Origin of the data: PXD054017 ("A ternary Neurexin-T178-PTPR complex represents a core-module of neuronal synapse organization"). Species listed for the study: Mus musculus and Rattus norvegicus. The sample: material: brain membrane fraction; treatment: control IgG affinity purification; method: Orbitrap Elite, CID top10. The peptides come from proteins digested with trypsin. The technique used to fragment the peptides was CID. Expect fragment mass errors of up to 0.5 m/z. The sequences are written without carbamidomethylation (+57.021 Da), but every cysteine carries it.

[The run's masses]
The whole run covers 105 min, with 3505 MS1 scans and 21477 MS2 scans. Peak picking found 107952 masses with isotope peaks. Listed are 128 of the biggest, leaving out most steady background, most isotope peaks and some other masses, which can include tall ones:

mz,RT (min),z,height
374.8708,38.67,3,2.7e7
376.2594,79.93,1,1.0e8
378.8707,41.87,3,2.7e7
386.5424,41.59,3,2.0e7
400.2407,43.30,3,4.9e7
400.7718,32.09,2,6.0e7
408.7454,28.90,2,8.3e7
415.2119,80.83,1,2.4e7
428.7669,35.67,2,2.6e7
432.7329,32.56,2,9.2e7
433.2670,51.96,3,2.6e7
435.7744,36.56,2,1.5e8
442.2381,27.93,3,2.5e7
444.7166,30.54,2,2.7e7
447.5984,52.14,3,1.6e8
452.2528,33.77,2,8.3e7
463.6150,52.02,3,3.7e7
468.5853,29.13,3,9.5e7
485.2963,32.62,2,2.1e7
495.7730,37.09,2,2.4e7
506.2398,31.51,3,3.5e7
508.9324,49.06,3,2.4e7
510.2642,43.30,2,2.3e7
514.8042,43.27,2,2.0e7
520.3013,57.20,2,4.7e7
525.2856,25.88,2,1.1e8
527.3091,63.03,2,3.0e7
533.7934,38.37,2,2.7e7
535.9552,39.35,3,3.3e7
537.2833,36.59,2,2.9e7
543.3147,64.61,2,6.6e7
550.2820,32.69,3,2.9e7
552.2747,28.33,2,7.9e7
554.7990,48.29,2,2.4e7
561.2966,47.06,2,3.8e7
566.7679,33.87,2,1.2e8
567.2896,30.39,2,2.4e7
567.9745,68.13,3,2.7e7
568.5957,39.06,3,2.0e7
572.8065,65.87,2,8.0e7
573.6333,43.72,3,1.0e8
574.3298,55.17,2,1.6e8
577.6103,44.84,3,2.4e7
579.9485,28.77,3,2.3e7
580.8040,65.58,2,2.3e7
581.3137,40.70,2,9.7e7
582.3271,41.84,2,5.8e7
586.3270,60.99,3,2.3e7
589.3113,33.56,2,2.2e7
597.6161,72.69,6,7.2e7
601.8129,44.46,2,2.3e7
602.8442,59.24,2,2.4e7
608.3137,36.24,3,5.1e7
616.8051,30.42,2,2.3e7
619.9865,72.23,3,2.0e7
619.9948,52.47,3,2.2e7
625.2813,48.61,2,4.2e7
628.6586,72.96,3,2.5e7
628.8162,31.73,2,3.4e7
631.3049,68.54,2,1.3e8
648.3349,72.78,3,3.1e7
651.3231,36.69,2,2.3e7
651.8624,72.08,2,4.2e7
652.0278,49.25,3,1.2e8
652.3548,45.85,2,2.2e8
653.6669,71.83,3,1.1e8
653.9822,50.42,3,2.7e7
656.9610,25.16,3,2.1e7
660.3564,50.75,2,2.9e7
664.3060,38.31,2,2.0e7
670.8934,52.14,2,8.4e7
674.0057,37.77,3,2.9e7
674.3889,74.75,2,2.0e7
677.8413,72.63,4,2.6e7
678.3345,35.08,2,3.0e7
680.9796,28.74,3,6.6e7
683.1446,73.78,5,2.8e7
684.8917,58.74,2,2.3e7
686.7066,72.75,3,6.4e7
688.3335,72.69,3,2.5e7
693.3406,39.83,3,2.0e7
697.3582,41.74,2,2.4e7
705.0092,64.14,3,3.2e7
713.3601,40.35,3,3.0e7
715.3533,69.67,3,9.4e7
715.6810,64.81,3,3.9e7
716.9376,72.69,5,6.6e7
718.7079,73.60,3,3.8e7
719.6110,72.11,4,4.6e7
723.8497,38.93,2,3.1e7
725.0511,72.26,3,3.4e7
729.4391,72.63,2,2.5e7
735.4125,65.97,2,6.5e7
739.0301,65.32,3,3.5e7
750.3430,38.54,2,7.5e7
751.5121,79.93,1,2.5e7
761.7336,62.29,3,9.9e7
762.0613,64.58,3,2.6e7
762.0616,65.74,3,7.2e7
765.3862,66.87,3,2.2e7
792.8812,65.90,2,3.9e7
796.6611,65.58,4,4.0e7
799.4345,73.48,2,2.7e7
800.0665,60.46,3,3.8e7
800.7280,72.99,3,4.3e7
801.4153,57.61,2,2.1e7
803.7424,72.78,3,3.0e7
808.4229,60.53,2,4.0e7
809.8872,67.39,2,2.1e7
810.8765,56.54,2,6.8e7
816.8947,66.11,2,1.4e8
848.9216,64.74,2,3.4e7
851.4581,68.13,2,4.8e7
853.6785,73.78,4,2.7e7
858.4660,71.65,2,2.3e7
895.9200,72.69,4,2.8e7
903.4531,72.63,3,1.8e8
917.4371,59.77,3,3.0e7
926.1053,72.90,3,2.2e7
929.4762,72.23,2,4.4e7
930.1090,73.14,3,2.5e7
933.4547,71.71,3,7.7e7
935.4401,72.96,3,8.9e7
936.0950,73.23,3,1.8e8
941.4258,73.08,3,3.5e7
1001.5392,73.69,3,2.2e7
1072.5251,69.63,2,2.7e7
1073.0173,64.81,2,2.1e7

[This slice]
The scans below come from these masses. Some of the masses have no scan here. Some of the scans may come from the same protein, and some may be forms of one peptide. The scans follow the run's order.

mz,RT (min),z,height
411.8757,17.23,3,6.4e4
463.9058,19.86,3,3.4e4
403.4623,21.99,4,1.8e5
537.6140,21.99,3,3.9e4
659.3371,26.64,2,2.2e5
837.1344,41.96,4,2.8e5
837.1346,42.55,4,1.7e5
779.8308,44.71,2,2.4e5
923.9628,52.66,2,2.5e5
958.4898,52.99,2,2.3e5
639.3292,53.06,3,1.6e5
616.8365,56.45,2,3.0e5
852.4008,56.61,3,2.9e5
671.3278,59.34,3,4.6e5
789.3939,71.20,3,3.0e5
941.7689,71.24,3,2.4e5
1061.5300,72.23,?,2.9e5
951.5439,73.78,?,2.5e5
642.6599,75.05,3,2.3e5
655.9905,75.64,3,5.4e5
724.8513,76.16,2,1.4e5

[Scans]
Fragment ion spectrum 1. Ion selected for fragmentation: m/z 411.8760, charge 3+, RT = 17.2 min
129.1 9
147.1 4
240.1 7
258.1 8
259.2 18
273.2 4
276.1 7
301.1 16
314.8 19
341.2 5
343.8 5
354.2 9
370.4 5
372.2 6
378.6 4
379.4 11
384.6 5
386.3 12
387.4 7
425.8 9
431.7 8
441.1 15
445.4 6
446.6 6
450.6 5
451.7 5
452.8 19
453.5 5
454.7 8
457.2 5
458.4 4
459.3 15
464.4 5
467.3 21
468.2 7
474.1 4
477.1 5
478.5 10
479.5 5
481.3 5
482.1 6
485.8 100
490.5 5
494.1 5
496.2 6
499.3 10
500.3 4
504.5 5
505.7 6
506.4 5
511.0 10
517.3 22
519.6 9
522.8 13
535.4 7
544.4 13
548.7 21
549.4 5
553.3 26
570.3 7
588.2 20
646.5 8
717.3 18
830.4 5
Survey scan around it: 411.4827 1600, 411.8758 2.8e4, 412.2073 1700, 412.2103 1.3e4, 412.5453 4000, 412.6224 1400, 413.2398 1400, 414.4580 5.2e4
Peaks accounted for: y1 (147.1) | y2 (276.1) | y4 (517.3) | y5 (646.5) | y7^2+ (431.7) | y8^2+ (467.3) | y9^2+ (548.7) | b2 (301.1) | b3 (372.2) | b4 (459.3) | b5 (588.2) | b6 (717.3) | b7 (830.4) | b9^2+ (544.4) | y1-18 (129.1) | y2-18 (258.1) | y3-18 (386.3) | y4-18 (499.3) | y6-18^2+ (379.4) | b3-18 (354.2) | b4-18 (441.1) | a2 (273.2)
Assignment: HYASEEIKEK
Confidence: very strong, 99%
Could also be: -

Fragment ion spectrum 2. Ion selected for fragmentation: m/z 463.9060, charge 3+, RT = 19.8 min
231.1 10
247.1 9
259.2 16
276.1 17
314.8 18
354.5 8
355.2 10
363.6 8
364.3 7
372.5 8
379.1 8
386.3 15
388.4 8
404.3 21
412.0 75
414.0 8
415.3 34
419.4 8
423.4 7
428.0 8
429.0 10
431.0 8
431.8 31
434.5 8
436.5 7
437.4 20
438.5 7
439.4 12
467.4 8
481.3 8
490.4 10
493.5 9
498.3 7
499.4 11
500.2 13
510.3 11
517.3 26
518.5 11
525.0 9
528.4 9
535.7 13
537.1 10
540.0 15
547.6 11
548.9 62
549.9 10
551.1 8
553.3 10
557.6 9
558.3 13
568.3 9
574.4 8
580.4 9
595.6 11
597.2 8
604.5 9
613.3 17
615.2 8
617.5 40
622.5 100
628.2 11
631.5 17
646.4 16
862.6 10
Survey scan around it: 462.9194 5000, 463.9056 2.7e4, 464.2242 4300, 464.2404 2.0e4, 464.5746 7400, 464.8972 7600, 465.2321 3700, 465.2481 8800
Relative to scan 1, the neutral mass is about 156.09 Da heavier. Recurring here: scan 1's y2, y4, y5, y7^2+, y8^2+ and y9^2+. Shifted by that mass, divided by the ion's charge: that scan's b3 to 528.4 (b4 here), b4 to 615.2 (b5 here), b9^2+ to 622.5 (b10^2+ here).
Peaks accounted for: y2 (276.1) | y3 (404.3) | y4 (517.3) | y5 (646.4) | y6^2+ (388.4) | y7 (862.6) | y7^2+ (431.8) | y8^2+ (467.4) | y9^2+ (548.9) | y10^2+ (617.5) | y10^3+ (412.0) | b4 (528.4) | b5 (615.2) | b7^2+ (437.4) | b10^2+ (622.5) | b10^3+ (415.3) | y4-18 (499.4) | b4-18 (510.3) | b5-18 (597.2) | b6-18^2+ (363.6) | y4 isotope (518.5)
Assignment: [+27.9949]-KHYASEEIKEK
Confidence: moderate, 75%
Could also be: K[+27.9949]HYASEEIKEK - very weak, 10%
The doubt is over which residue is modified.

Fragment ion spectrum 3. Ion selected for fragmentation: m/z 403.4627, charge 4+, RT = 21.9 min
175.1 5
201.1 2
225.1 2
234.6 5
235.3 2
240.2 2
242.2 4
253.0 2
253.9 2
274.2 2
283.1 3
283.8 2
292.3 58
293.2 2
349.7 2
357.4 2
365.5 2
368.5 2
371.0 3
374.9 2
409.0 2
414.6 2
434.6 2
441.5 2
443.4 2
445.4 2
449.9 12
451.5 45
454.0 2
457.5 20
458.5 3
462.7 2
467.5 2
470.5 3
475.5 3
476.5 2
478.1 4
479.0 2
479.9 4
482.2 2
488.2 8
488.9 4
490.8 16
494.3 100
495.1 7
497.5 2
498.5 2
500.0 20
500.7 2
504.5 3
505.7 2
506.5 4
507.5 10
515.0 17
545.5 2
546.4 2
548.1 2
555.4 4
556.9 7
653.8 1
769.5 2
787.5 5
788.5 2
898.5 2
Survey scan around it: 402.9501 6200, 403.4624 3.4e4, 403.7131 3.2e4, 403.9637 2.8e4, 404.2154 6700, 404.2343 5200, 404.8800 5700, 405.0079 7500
Peaks accounted for: y1 (175.1) | y3^2+ (234.6) | y4^2+ (292.3) | y5^2+ (349.7) | y7 (898.5) | y7^2+ (449.9) | y8^2+ (507.5) | y9^2+ (556.9) | y12^3+ (500.0) | b2 (242.2) | b3 (371.0) | b6^2+ (357.4) | b9^2+ (515.0) | b8^2+ or y11^3+ (457.5)
Assignment: IQEKVDSIDDRHR
Confidence: very strong, 99%
Could also be: -

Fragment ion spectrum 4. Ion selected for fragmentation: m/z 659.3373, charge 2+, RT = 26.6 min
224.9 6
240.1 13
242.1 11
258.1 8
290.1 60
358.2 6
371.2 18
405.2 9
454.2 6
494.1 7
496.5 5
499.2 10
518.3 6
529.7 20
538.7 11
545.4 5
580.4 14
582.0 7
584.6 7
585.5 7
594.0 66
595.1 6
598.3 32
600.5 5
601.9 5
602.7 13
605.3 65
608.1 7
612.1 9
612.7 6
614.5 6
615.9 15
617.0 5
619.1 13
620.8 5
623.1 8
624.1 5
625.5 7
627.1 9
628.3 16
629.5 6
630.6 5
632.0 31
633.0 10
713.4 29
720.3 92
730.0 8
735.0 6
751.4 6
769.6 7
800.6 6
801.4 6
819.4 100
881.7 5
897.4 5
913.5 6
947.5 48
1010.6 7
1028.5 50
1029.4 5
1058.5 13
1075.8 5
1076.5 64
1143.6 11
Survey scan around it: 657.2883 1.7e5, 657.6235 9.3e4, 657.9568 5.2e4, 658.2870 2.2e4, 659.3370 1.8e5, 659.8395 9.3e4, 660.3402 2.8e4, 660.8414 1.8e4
Compared with scan 3, this peptide measures about 293.16 Da lighter. Shared peaks include scan 3's b2 and b3. Shifted by that mass: that scan's y7 to 605.3 (y5 here).
Peaks accounted for: y2 (290.1) | y3 (405.2) | y4 (518.3) | y5 (605.3) | y6 (720.3) | y7 (819.4) | y8 (947.5) | y9 (1076.5) | y9^2+ (538.7) | y10^2+ (602.7) | b2 (242.1) | b3 (371.2) | b4 (499.2) | b5 (598.3) | b6 (713.4) | b8 (913.5) | b9 (1028.5) | b10 (1143.6) | y9-18 (1058.5) | y9-18^2+ (529.7) | b5-18 (580.4) | b9-18 (1010.6) | b9 isotope (1029.4)
Assignment: IQEKVDSIDDR
Confidence: very strong, 99%
Could also be: -

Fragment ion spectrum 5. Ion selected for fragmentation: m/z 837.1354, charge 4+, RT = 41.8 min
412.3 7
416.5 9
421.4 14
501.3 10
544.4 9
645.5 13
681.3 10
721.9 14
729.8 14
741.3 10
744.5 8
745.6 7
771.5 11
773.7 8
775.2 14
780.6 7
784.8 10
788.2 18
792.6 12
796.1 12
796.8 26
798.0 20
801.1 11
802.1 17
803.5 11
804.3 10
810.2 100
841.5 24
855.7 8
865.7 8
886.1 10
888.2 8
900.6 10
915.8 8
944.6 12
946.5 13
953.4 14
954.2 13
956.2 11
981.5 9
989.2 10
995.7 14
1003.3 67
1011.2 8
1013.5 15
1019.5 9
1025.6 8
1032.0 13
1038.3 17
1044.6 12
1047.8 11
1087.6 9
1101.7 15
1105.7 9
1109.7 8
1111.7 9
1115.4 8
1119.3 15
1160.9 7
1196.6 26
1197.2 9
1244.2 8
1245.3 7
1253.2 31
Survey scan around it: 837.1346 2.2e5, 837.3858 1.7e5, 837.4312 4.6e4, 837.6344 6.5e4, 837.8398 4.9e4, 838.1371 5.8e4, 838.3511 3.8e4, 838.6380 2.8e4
Peaks accounted for: y5 (544.4) | y7 (744.5) | y8 (841.5) | y8^2+ (421.4) | b14^2+ (803.5) | b17^2+ (953.4) | b18^2+ (1003.3) | b22^2+ (1196.6) | b23^2+ (1253.2) | y11-17 (1109.7) | b20-18^2+ (1101.7) | b6 or b11^2+ (645.5) | b17-18^2+ or y26^3+ (944.6)
Assignment: VSEEAESQQWDTSKGDQVSQN[+0.9840]GLPAEQGSPR
Confidence: moderate, 80%
Could also be: VSEEAESQQWDTSKGDQVSQ[+0.9840]NGLPAEQGSPR - very weak, 5%
The doubt is over which residue is modified.

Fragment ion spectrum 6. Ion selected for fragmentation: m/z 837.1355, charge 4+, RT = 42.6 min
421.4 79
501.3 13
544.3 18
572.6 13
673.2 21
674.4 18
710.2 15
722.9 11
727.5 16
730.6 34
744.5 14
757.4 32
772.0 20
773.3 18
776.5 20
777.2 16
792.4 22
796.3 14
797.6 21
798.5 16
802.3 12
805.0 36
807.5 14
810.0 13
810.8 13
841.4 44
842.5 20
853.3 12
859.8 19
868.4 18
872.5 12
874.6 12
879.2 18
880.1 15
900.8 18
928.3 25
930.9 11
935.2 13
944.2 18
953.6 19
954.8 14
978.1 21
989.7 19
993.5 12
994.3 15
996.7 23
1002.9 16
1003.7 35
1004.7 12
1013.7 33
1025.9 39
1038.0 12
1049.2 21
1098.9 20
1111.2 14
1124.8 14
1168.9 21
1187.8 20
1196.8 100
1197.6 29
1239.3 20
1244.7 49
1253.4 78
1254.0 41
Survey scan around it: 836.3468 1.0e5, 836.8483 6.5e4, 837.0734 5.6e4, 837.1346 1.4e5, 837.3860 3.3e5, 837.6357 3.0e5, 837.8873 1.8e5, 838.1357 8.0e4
Peaks accounted for: y5 (544.3) | y6 (673.2) | y7 (744.5) | y8 (841.4) | y8^2+ (421.4) | y18^2+ (935.2) | b17^2+ (953.6) | b18^2+ (1002.9) | b22^2+ (1196.8) | b23^2+ (1253.4) | y10-18 (993.5)
Assignment: VSEEAESQQWDTSKGDQVSQN[+0.9840]GLPAEQGSPR
Confidence: weak, 60%
Could also be: VSEEAESQQWDTSKGDQVSQ[+0.9840]NGLPAEQGSPR - very weak, 10%; VSEEAESQQ[+0.9840]WDTSKGDQVSQNGLPAEQGSPR - very weak, 10%; VSEEAESQ[+0.9840]QWDTSKGDQVSQNGLPAEQGSPR - very weak, 5%
The doubt is over which residue is modified.

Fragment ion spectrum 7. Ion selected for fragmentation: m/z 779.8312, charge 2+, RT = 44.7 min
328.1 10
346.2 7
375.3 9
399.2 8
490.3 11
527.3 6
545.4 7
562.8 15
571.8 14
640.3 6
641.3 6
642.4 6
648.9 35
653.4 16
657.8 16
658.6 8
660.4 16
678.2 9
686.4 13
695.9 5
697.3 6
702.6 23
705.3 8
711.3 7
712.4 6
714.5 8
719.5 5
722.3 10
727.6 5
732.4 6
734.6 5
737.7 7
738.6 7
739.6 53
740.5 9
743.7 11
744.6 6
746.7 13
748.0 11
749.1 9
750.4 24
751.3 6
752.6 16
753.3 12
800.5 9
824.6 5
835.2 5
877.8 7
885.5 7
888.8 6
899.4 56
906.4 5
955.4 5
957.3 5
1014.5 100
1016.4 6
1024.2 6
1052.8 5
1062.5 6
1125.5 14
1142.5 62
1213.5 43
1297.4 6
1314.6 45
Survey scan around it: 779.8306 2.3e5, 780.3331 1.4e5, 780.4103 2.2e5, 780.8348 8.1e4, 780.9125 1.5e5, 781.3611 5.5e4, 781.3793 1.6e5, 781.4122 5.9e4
Peaks accounted for: y3 (375.3) | y4 (490.3) | y5 (653.4) | y7 (899.4) | y8 (1014.5) | y9 (1142.5) | y9^2+ (571.8) | y10 (1213.5) | y11 (1314.6) | y11^2+ (657.8) | y12^2+ (714.5) | b3 (346.2) | b5 (545.4) | b6 (660.4) | b8 (906.4) | y6-18 (750.4) | y9-17 (1125.5) | y9-18^2+ (562.8) | y11-18^2+ (648.9) | b4-18 (399.2) | b5-18 (527.3)
Assignment: MLTAQDMS[+27.9949]YDEAR
Confidence: strong, 85%
Could also be: -

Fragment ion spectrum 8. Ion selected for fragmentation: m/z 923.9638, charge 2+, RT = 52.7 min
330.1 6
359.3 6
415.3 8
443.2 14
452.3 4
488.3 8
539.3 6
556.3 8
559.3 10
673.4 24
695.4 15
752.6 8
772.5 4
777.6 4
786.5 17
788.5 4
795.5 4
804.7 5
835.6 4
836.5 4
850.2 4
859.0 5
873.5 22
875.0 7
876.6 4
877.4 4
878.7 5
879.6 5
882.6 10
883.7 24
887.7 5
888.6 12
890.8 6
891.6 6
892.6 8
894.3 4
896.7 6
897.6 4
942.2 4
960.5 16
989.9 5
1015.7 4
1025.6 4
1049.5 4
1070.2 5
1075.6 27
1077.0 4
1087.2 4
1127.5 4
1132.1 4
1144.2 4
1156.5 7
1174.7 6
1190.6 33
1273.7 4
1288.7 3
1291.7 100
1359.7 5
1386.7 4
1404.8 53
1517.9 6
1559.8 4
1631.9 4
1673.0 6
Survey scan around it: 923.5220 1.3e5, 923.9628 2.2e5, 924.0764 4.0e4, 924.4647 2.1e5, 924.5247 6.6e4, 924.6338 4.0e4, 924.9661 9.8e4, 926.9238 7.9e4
Peaks accounted for: y3 (359.3) | y4 (488.3) | y5 (559.3) | y6 (673.4) | y7 (786.5) | y8 (873.5) | y9 (960.5) | y10 (1075.6) | y11 (1190.6) | y12 (1291.7) | y13 (1404.8) | y14 (1517.9) | y15 (1631.9) | b3 (330.1) | b4 (443.2) | b5 (556.3) | b7 (772.5) | b11 (1174.7) | b12 (1288.7) | b13 (1359.7) | b15 (1559.8) | y12-18 (1273.7) | y13-18 (1386.7) | b5-17 (539.3) | a4 (415.3)
Assignment: SQNIITDS[+27.9949]SSLNAEAIR
Confidence: strong, 90%
Could also be: -

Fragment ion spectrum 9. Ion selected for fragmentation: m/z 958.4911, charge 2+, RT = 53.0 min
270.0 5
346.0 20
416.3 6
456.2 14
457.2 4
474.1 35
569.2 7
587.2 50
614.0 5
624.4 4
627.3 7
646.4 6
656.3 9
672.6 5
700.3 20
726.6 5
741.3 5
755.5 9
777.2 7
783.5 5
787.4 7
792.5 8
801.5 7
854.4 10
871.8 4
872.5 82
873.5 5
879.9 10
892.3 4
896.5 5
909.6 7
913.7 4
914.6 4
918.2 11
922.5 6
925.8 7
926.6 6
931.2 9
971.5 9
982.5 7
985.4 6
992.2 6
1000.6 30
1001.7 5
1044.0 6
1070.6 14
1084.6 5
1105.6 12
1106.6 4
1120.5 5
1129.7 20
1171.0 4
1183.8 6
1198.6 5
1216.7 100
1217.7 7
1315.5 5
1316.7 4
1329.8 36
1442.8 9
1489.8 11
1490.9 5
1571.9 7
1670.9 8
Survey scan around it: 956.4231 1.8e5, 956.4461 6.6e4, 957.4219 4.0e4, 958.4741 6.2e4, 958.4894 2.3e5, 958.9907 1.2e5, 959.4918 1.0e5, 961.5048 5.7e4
Peaks accounted for: y4 (416.3) | y6 (646.4) | y8 (872.5) | y9 (1000.6) | y10 (1129.7) | y11 (1216.7) | y12 (1329.8) | y13 (1442.8) | y16^2+ (879.9) | b3 (346.0) | b4 (474.1) | b5 (587.2) | b6 (700.3) | b7 (787.4) | b14 (1571.9) | b15 (1670.9) | y8-18 (854.4) | y9-18 (982.5) | y11-18 (1198.6) | y12-18^2+ (656.3) | b4-18 (456.2) | b5-18 (569.2) | y8 isotope (873.5) | y9 isotope (1001.7) | y11 isotope (1217.7)
Assignment: [+27.9949]-EGMQLISEKPETEAVVK
Confidence: strong, 90%
Could also be: -

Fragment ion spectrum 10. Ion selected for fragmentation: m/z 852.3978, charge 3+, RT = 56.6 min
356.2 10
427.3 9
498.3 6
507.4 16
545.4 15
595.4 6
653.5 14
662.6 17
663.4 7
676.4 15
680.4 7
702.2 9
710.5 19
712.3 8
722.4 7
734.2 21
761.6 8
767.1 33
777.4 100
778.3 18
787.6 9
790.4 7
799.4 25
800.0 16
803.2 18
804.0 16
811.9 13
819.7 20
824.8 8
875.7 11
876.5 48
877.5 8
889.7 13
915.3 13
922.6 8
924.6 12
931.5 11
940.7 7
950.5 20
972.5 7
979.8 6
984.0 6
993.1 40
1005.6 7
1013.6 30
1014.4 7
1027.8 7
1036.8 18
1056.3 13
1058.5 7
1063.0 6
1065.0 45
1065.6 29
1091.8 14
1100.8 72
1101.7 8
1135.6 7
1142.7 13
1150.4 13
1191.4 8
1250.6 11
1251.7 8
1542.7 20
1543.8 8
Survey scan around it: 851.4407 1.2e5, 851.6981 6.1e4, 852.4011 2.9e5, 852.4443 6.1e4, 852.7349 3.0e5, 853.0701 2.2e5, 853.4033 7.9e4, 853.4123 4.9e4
Peaks accounted for: y4 (545.4) | y5 (676.4) | y6 (777.4) | y7 (876.5) | y8 (1013.6) | y8^2+ (507.4) | y9 (1142.7) | y10^2+ (653.5) | y13^2+ (803.2) | y15^2+ (924.6) | y16^2+ (993.1) | y16^3+ (662.6) | y17^2+ (1036.8) | y18^2+ (1065.0) | y19^2+ (1100.8) | y19^3+ (734.2) | y20^2+ (1150.4) | y20^3+ (767.1) | y21^3+ (800.0) | b3 (356.2) | b4 (427.3) | b9 (950.5) | b11 (1135.6) | b12 (1250.6) | b14 (1542.7) | b17^2+ (940.7) | b19^2+ (1063.0) | y16-18^2+ (984.0) | y19-18^2+ (1091.8) | b17-18^2+ (931.5) | a7 (680.4) | a9 (922.6) | y6 isotope (778.3) | y7 isotope (877.5) | y8 isotope (1014.4) | b12 isotope (1251.7) | b14 isotope (1543.8)
Assignment: [+27.9949]-EVVAGSHELGQDYEHVTMLQER
Confidence: strong, 85%
Could also be: -

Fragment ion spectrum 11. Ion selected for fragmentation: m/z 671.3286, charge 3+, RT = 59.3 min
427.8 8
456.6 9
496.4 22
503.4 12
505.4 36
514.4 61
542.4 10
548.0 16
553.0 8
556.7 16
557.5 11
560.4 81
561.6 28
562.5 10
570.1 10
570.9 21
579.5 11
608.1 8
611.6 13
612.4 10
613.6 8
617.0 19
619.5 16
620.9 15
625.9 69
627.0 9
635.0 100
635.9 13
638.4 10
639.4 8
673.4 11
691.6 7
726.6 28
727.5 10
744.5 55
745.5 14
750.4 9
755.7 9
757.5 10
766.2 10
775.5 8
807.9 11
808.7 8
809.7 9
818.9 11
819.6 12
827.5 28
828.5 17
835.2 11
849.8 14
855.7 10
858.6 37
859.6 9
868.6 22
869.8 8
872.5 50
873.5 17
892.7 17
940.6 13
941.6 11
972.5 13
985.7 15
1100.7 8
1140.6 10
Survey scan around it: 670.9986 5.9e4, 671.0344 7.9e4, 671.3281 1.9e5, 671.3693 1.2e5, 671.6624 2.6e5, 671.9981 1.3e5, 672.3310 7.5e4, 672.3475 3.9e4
Peaks accounted for: y4 (503.4) | y5 (560.4) | y6 (673.4) | y7 (744.5) | y8 (872.5) | y9 (985.7) | y10 (1100.7) | y11^2+ (619.5) | y14^2+ (807.9) | y15^2+ (858.6) | b6 (775.5) | b8^2+ (514.4) | b9 (1140.6) | b9^2+ (570.9) | b10^2+ (635.0) | y8-18^2+ (427.8) | b10-18^2+ (625.9) | y12^3+ or b7^2+ (456.6) | y13^3+ or b8-18^2+ (505.4) | y13^2+ or b6-18 (757.5) | y7 isotope (745.5) | y8 isotope (873.5)
Assignment: [+27.9949]-MHTTFEHDIQALGTQVR
Confidence: moderate, 75%
Could also be: MHT[+27.9949]TFEHDIQALGTQVR - very weak, 10%
The doubt is over which residue is modified.

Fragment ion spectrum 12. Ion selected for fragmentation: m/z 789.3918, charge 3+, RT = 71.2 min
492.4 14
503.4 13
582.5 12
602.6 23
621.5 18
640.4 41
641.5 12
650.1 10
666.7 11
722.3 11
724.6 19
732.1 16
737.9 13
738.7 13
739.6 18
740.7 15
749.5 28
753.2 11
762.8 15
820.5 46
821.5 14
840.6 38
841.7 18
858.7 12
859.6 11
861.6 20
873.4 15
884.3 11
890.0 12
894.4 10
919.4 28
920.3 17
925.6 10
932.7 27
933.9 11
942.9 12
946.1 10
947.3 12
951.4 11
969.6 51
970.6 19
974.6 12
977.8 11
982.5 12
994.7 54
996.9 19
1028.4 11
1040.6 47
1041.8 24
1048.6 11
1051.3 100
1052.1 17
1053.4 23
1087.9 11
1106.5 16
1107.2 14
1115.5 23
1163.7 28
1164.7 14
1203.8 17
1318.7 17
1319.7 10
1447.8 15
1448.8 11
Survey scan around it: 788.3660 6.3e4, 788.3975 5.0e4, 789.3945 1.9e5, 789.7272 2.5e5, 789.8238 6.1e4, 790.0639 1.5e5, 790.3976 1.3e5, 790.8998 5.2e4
Peaks accounted for: y4 (503.4) | y5 (640.4) | y6 (739.6) | y7 (840.6) | y8 (969.6) | y9 (1040.6) | y10 (1203.8) | y10^2+ (602.6) | y11 (1318.7) | y12 (1447.8) | y12^2+ (724.6) | y17^2+ (994.7) | y18^2+ (1051.3) | b4 (492.4) | b5 (621.5) | b6 (749.5) | b7 (820.5) | b9 (1048.6) | b10 (1163.7) | b10^2+ (582.5) | b16^2+ (932.7) | b17^2+ (996.9) | b18^2+ (1053.4) | y5 isotope (641.5) | b7 isotope (821.5) | y7 isotope (841.7) | y8 isotope (970.6) | y9 isotope (1041.8) | b10 isotope (1164.7) | y11 isotope (1319.7) | y12 isotope (1448.8)
Assignment: HQILEQAVEDYAETVHQLS[+27.9949]K
Confidence: strong, 90%
Could also be: -

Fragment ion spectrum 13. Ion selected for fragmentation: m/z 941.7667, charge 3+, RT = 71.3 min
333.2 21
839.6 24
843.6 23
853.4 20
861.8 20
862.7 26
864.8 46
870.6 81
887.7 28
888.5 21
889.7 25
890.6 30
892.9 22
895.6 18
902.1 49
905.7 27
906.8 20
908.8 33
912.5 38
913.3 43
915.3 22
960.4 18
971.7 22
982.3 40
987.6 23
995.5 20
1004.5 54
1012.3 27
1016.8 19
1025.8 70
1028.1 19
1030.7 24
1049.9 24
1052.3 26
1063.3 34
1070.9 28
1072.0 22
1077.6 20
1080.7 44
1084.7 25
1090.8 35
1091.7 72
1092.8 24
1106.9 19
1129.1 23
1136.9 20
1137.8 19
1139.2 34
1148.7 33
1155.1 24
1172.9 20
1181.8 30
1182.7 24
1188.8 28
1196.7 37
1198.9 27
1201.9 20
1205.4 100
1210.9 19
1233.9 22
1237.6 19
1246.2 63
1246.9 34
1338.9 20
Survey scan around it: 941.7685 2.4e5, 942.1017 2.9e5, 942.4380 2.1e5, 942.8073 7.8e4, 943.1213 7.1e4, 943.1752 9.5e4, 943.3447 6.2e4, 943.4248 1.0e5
Peaks accounted for: y2 (333.2) | y8 (889.7) | y9 (1004.5) | y19^2+ (1025.8) | y20^2+ (1090.8) | y22^2+ (1205.4) | y24^3+ (870.6) | y25^3+ (908.8) | b9 (982.3) | b23^2+ (1181.8) | b24^2+ (1246.2)
Assignment: VDTVNNMADELINSGHSDAATIAEWK, carrying a sodium ion in place of a proton (+21.982 Da) at an undetermined site
Confidence: weak, 40%
Could also be: -

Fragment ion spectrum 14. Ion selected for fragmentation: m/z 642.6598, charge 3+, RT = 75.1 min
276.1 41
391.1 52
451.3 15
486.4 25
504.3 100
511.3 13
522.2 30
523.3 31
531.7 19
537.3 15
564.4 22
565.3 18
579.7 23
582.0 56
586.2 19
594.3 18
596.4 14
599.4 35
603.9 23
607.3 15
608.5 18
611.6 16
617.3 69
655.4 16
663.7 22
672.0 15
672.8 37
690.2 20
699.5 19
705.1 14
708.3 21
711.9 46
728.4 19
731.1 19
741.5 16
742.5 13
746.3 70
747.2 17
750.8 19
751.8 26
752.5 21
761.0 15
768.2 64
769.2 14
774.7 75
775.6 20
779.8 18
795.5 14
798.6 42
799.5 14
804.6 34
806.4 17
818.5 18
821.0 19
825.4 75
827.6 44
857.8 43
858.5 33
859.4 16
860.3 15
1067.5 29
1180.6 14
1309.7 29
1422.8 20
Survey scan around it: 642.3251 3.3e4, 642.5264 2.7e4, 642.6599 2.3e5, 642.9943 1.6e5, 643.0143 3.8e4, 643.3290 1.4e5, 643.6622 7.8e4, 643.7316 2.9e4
Peaks accounted for: y2 (276.1) | y3 (391.1) | y4 (504.3) | y5 (617.3) | y6 (746.3) | y10^2+ (579.7) | y11^2+ (672.8) | y12^2+ (708.3) | y14^2+ (821.0) | b5 (511.3) | b10 (1067.5) | b11 (1180.6) | b12 (1309.7) | b12^2+ (655.4) | b13^2+ (711.9) | y6-18 (728.4) | y12-18^2+ (699.5) | b6 or b11-18^2+ (582.0) | b7 or b14^2+ (768.2) | y6 isotope (747.2)
Assignment: DGLNE[-18.0106]AWADLLELIDTR
Confidence: weak, 60%
Could also be: D[-18.0106]GLNEAWADLLELIDTR - very weak, 25%
The doubt is over which residue is modified.

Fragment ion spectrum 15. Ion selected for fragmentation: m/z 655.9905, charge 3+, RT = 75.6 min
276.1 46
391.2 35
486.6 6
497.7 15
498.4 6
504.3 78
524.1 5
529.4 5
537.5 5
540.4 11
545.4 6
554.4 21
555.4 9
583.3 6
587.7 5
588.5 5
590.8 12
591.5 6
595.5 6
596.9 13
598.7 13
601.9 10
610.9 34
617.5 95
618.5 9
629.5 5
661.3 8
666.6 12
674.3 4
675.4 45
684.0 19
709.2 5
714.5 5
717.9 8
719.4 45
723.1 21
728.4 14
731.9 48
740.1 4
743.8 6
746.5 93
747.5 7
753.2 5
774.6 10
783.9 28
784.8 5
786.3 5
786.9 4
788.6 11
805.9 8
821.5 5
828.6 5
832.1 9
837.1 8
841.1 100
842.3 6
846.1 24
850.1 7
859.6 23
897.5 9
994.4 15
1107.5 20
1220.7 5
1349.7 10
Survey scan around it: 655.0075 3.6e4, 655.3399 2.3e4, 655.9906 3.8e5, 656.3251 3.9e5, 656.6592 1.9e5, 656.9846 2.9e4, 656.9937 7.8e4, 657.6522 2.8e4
Peaks accounted for: y2 (276.1) | y3 (391.2) | y4 (504.3) | y5 (617.5) | y6 (746.5) | y7 (859.6) | y10^2+ (590.8) | y11^2+ (684.0) | y12^2+ (719.4) | y13^2+ (783.9) | y14^2+ (841.1) | y15^2+ (897.5) | b7 (786.3) | b9 (994.4) | b9^2+ (497.7) | b10 (1107.5) | b10^2+ (554.4) | b11 (1220.7) | b11^2+ (610.9) | b12^2+ (675.4) | b13^2+ (731.9) | b14^2+ (788.6) | b15^2+ (846.1) | y6-18 (728.4) | y14-18^2+ (832.1) | b6-17 (583.3) | b10-18^2+ (545.4) | b11-18^2+ (601.9) | b12-18^2+ (666.6) | b13-18^2+ (723.1) | b12 or y11-17 (1349.7) | y5 isotope (618.5) | y6 isotope (747.5)
Assignment: DGLNEAWADLLELIDTR with a sodium ion in place of a proton (+21.982 Da) (unlocalised)
Confidence: strong, 90%
Could also be: -

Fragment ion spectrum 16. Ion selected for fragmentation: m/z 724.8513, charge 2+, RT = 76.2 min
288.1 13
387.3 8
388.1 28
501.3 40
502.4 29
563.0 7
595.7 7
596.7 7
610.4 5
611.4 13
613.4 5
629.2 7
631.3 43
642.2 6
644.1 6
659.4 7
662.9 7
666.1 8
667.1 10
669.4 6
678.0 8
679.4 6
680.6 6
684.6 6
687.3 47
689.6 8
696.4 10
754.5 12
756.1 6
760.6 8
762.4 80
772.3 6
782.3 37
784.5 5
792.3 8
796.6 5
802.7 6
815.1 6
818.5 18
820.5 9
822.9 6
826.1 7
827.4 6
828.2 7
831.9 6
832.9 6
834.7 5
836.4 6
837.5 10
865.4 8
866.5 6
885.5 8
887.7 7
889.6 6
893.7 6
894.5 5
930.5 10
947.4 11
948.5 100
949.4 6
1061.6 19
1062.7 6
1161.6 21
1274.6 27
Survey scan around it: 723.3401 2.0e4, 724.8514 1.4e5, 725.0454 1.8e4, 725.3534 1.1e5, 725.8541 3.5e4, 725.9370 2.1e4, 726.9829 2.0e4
Peaks accounted for: y2 (288.1) | y3 (387.3) | y4 (502.4) | y5 (631.3) | y6 (762.4) | y7 (948.5) | y8 (1061.6) | b3 (388.1) | b4 (501.3) | b5 (687.3) | b6 (818.5) | b7 (947.4) | b9 (1161.6) | b10 (1274.6) | y5-18 (613.4) | y7-18 (930.5) | b5-18 (669.4) | a5 (659.4) | y7 isotope (949.4) | y8 isotope (1062.7)
Assignment: [+27.9949]-DLMLWMEDVIR
Confidence: strong, 90%
Could also be: -

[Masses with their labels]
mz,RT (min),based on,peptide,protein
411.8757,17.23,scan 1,HYASEEIKEK,Sptbn1
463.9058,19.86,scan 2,[+27.9949]-KHYASEEIKEK (site uncertain),Sptbn1
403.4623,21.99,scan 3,IQEKVDSIDDRHR,Sptbn1
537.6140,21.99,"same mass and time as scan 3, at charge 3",IQEKVDSIDDRHR,Sptbn1
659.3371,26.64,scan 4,IQEKVDSIDDR,Sptbn1
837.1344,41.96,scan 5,VSEEAESQQWDTSKGDQVSQN[+0.9840]GLPAEQGSPR (site uncertain),Sptbn1
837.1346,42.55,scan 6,VSEEAESQQWDTSKGDQVSQN[+0.9840]GLPAEQGSPR (site uncertain),Sptbn1
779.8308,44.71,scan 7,MLTAQDMS[+27.9949]YDEAR,Sptbn1
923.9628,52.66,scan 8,SQNIITDS[+27.9949]SSLNAEAIR,Sptbn1
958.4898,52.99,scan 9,[+27.9949]-EGMQLISEKPETEAVVK,Sptbn1
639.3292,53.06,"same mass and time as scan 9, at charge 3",[+27.9949]-EGMQLISEKPETEAVVK,Sptbn1
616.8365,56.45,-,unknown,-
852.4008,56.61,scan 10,[+27.9949]-EVVAGSHELGQDYEHVTMLQER,Sptbn1
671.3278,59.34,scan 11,[+27.9949]-MHTTFEHDIQALGTQVR (uncertain),"Sptbn1, if the peptide is right"
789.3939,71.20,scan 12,HQILEQAVEDYAETVHQLS[+27.9949]K,Sptbn1
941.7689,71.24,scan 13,VDTVNNMADELINSGHSDAATIAEWK with a sodium ion in place of a proton (+21.982 Da); the site is not settled (only a guess),"Sptbn1, if the peptide is right"
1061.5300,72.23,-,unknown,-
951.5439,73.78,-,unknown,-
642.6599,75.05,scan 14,DGLNE[-18.0106]AWADLLELIDTR (site uncertain),Sptbn1
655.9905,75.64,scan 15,"DGLNEAWADLLELIDTR and a sodium ion in place of a proton (+21.982 Da), position not fixed by the fragments",Sptbn1
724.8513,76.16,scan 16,[+27.9949]-DLMLWMEDVIR,Sptbn1

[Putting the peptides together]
- Scans 1, 2, 3, 4, 5, 6, 7, 8, 9, 10, 12, 14, 15 and 16: 12 peptides of Spectrin beta chain, non-erythrocytic 1 (Sptbn1, Q62261, Mus musculus). These scans cover residues 1246-1258, 1295-1307, 1336-1352, 1548-1564, 1634-1653, 1718-1739, 1781-1797, 1922-1932, 1981-1991 and 2109-2139 of its 2363 residues. Scans 11 and 13 may belong here too.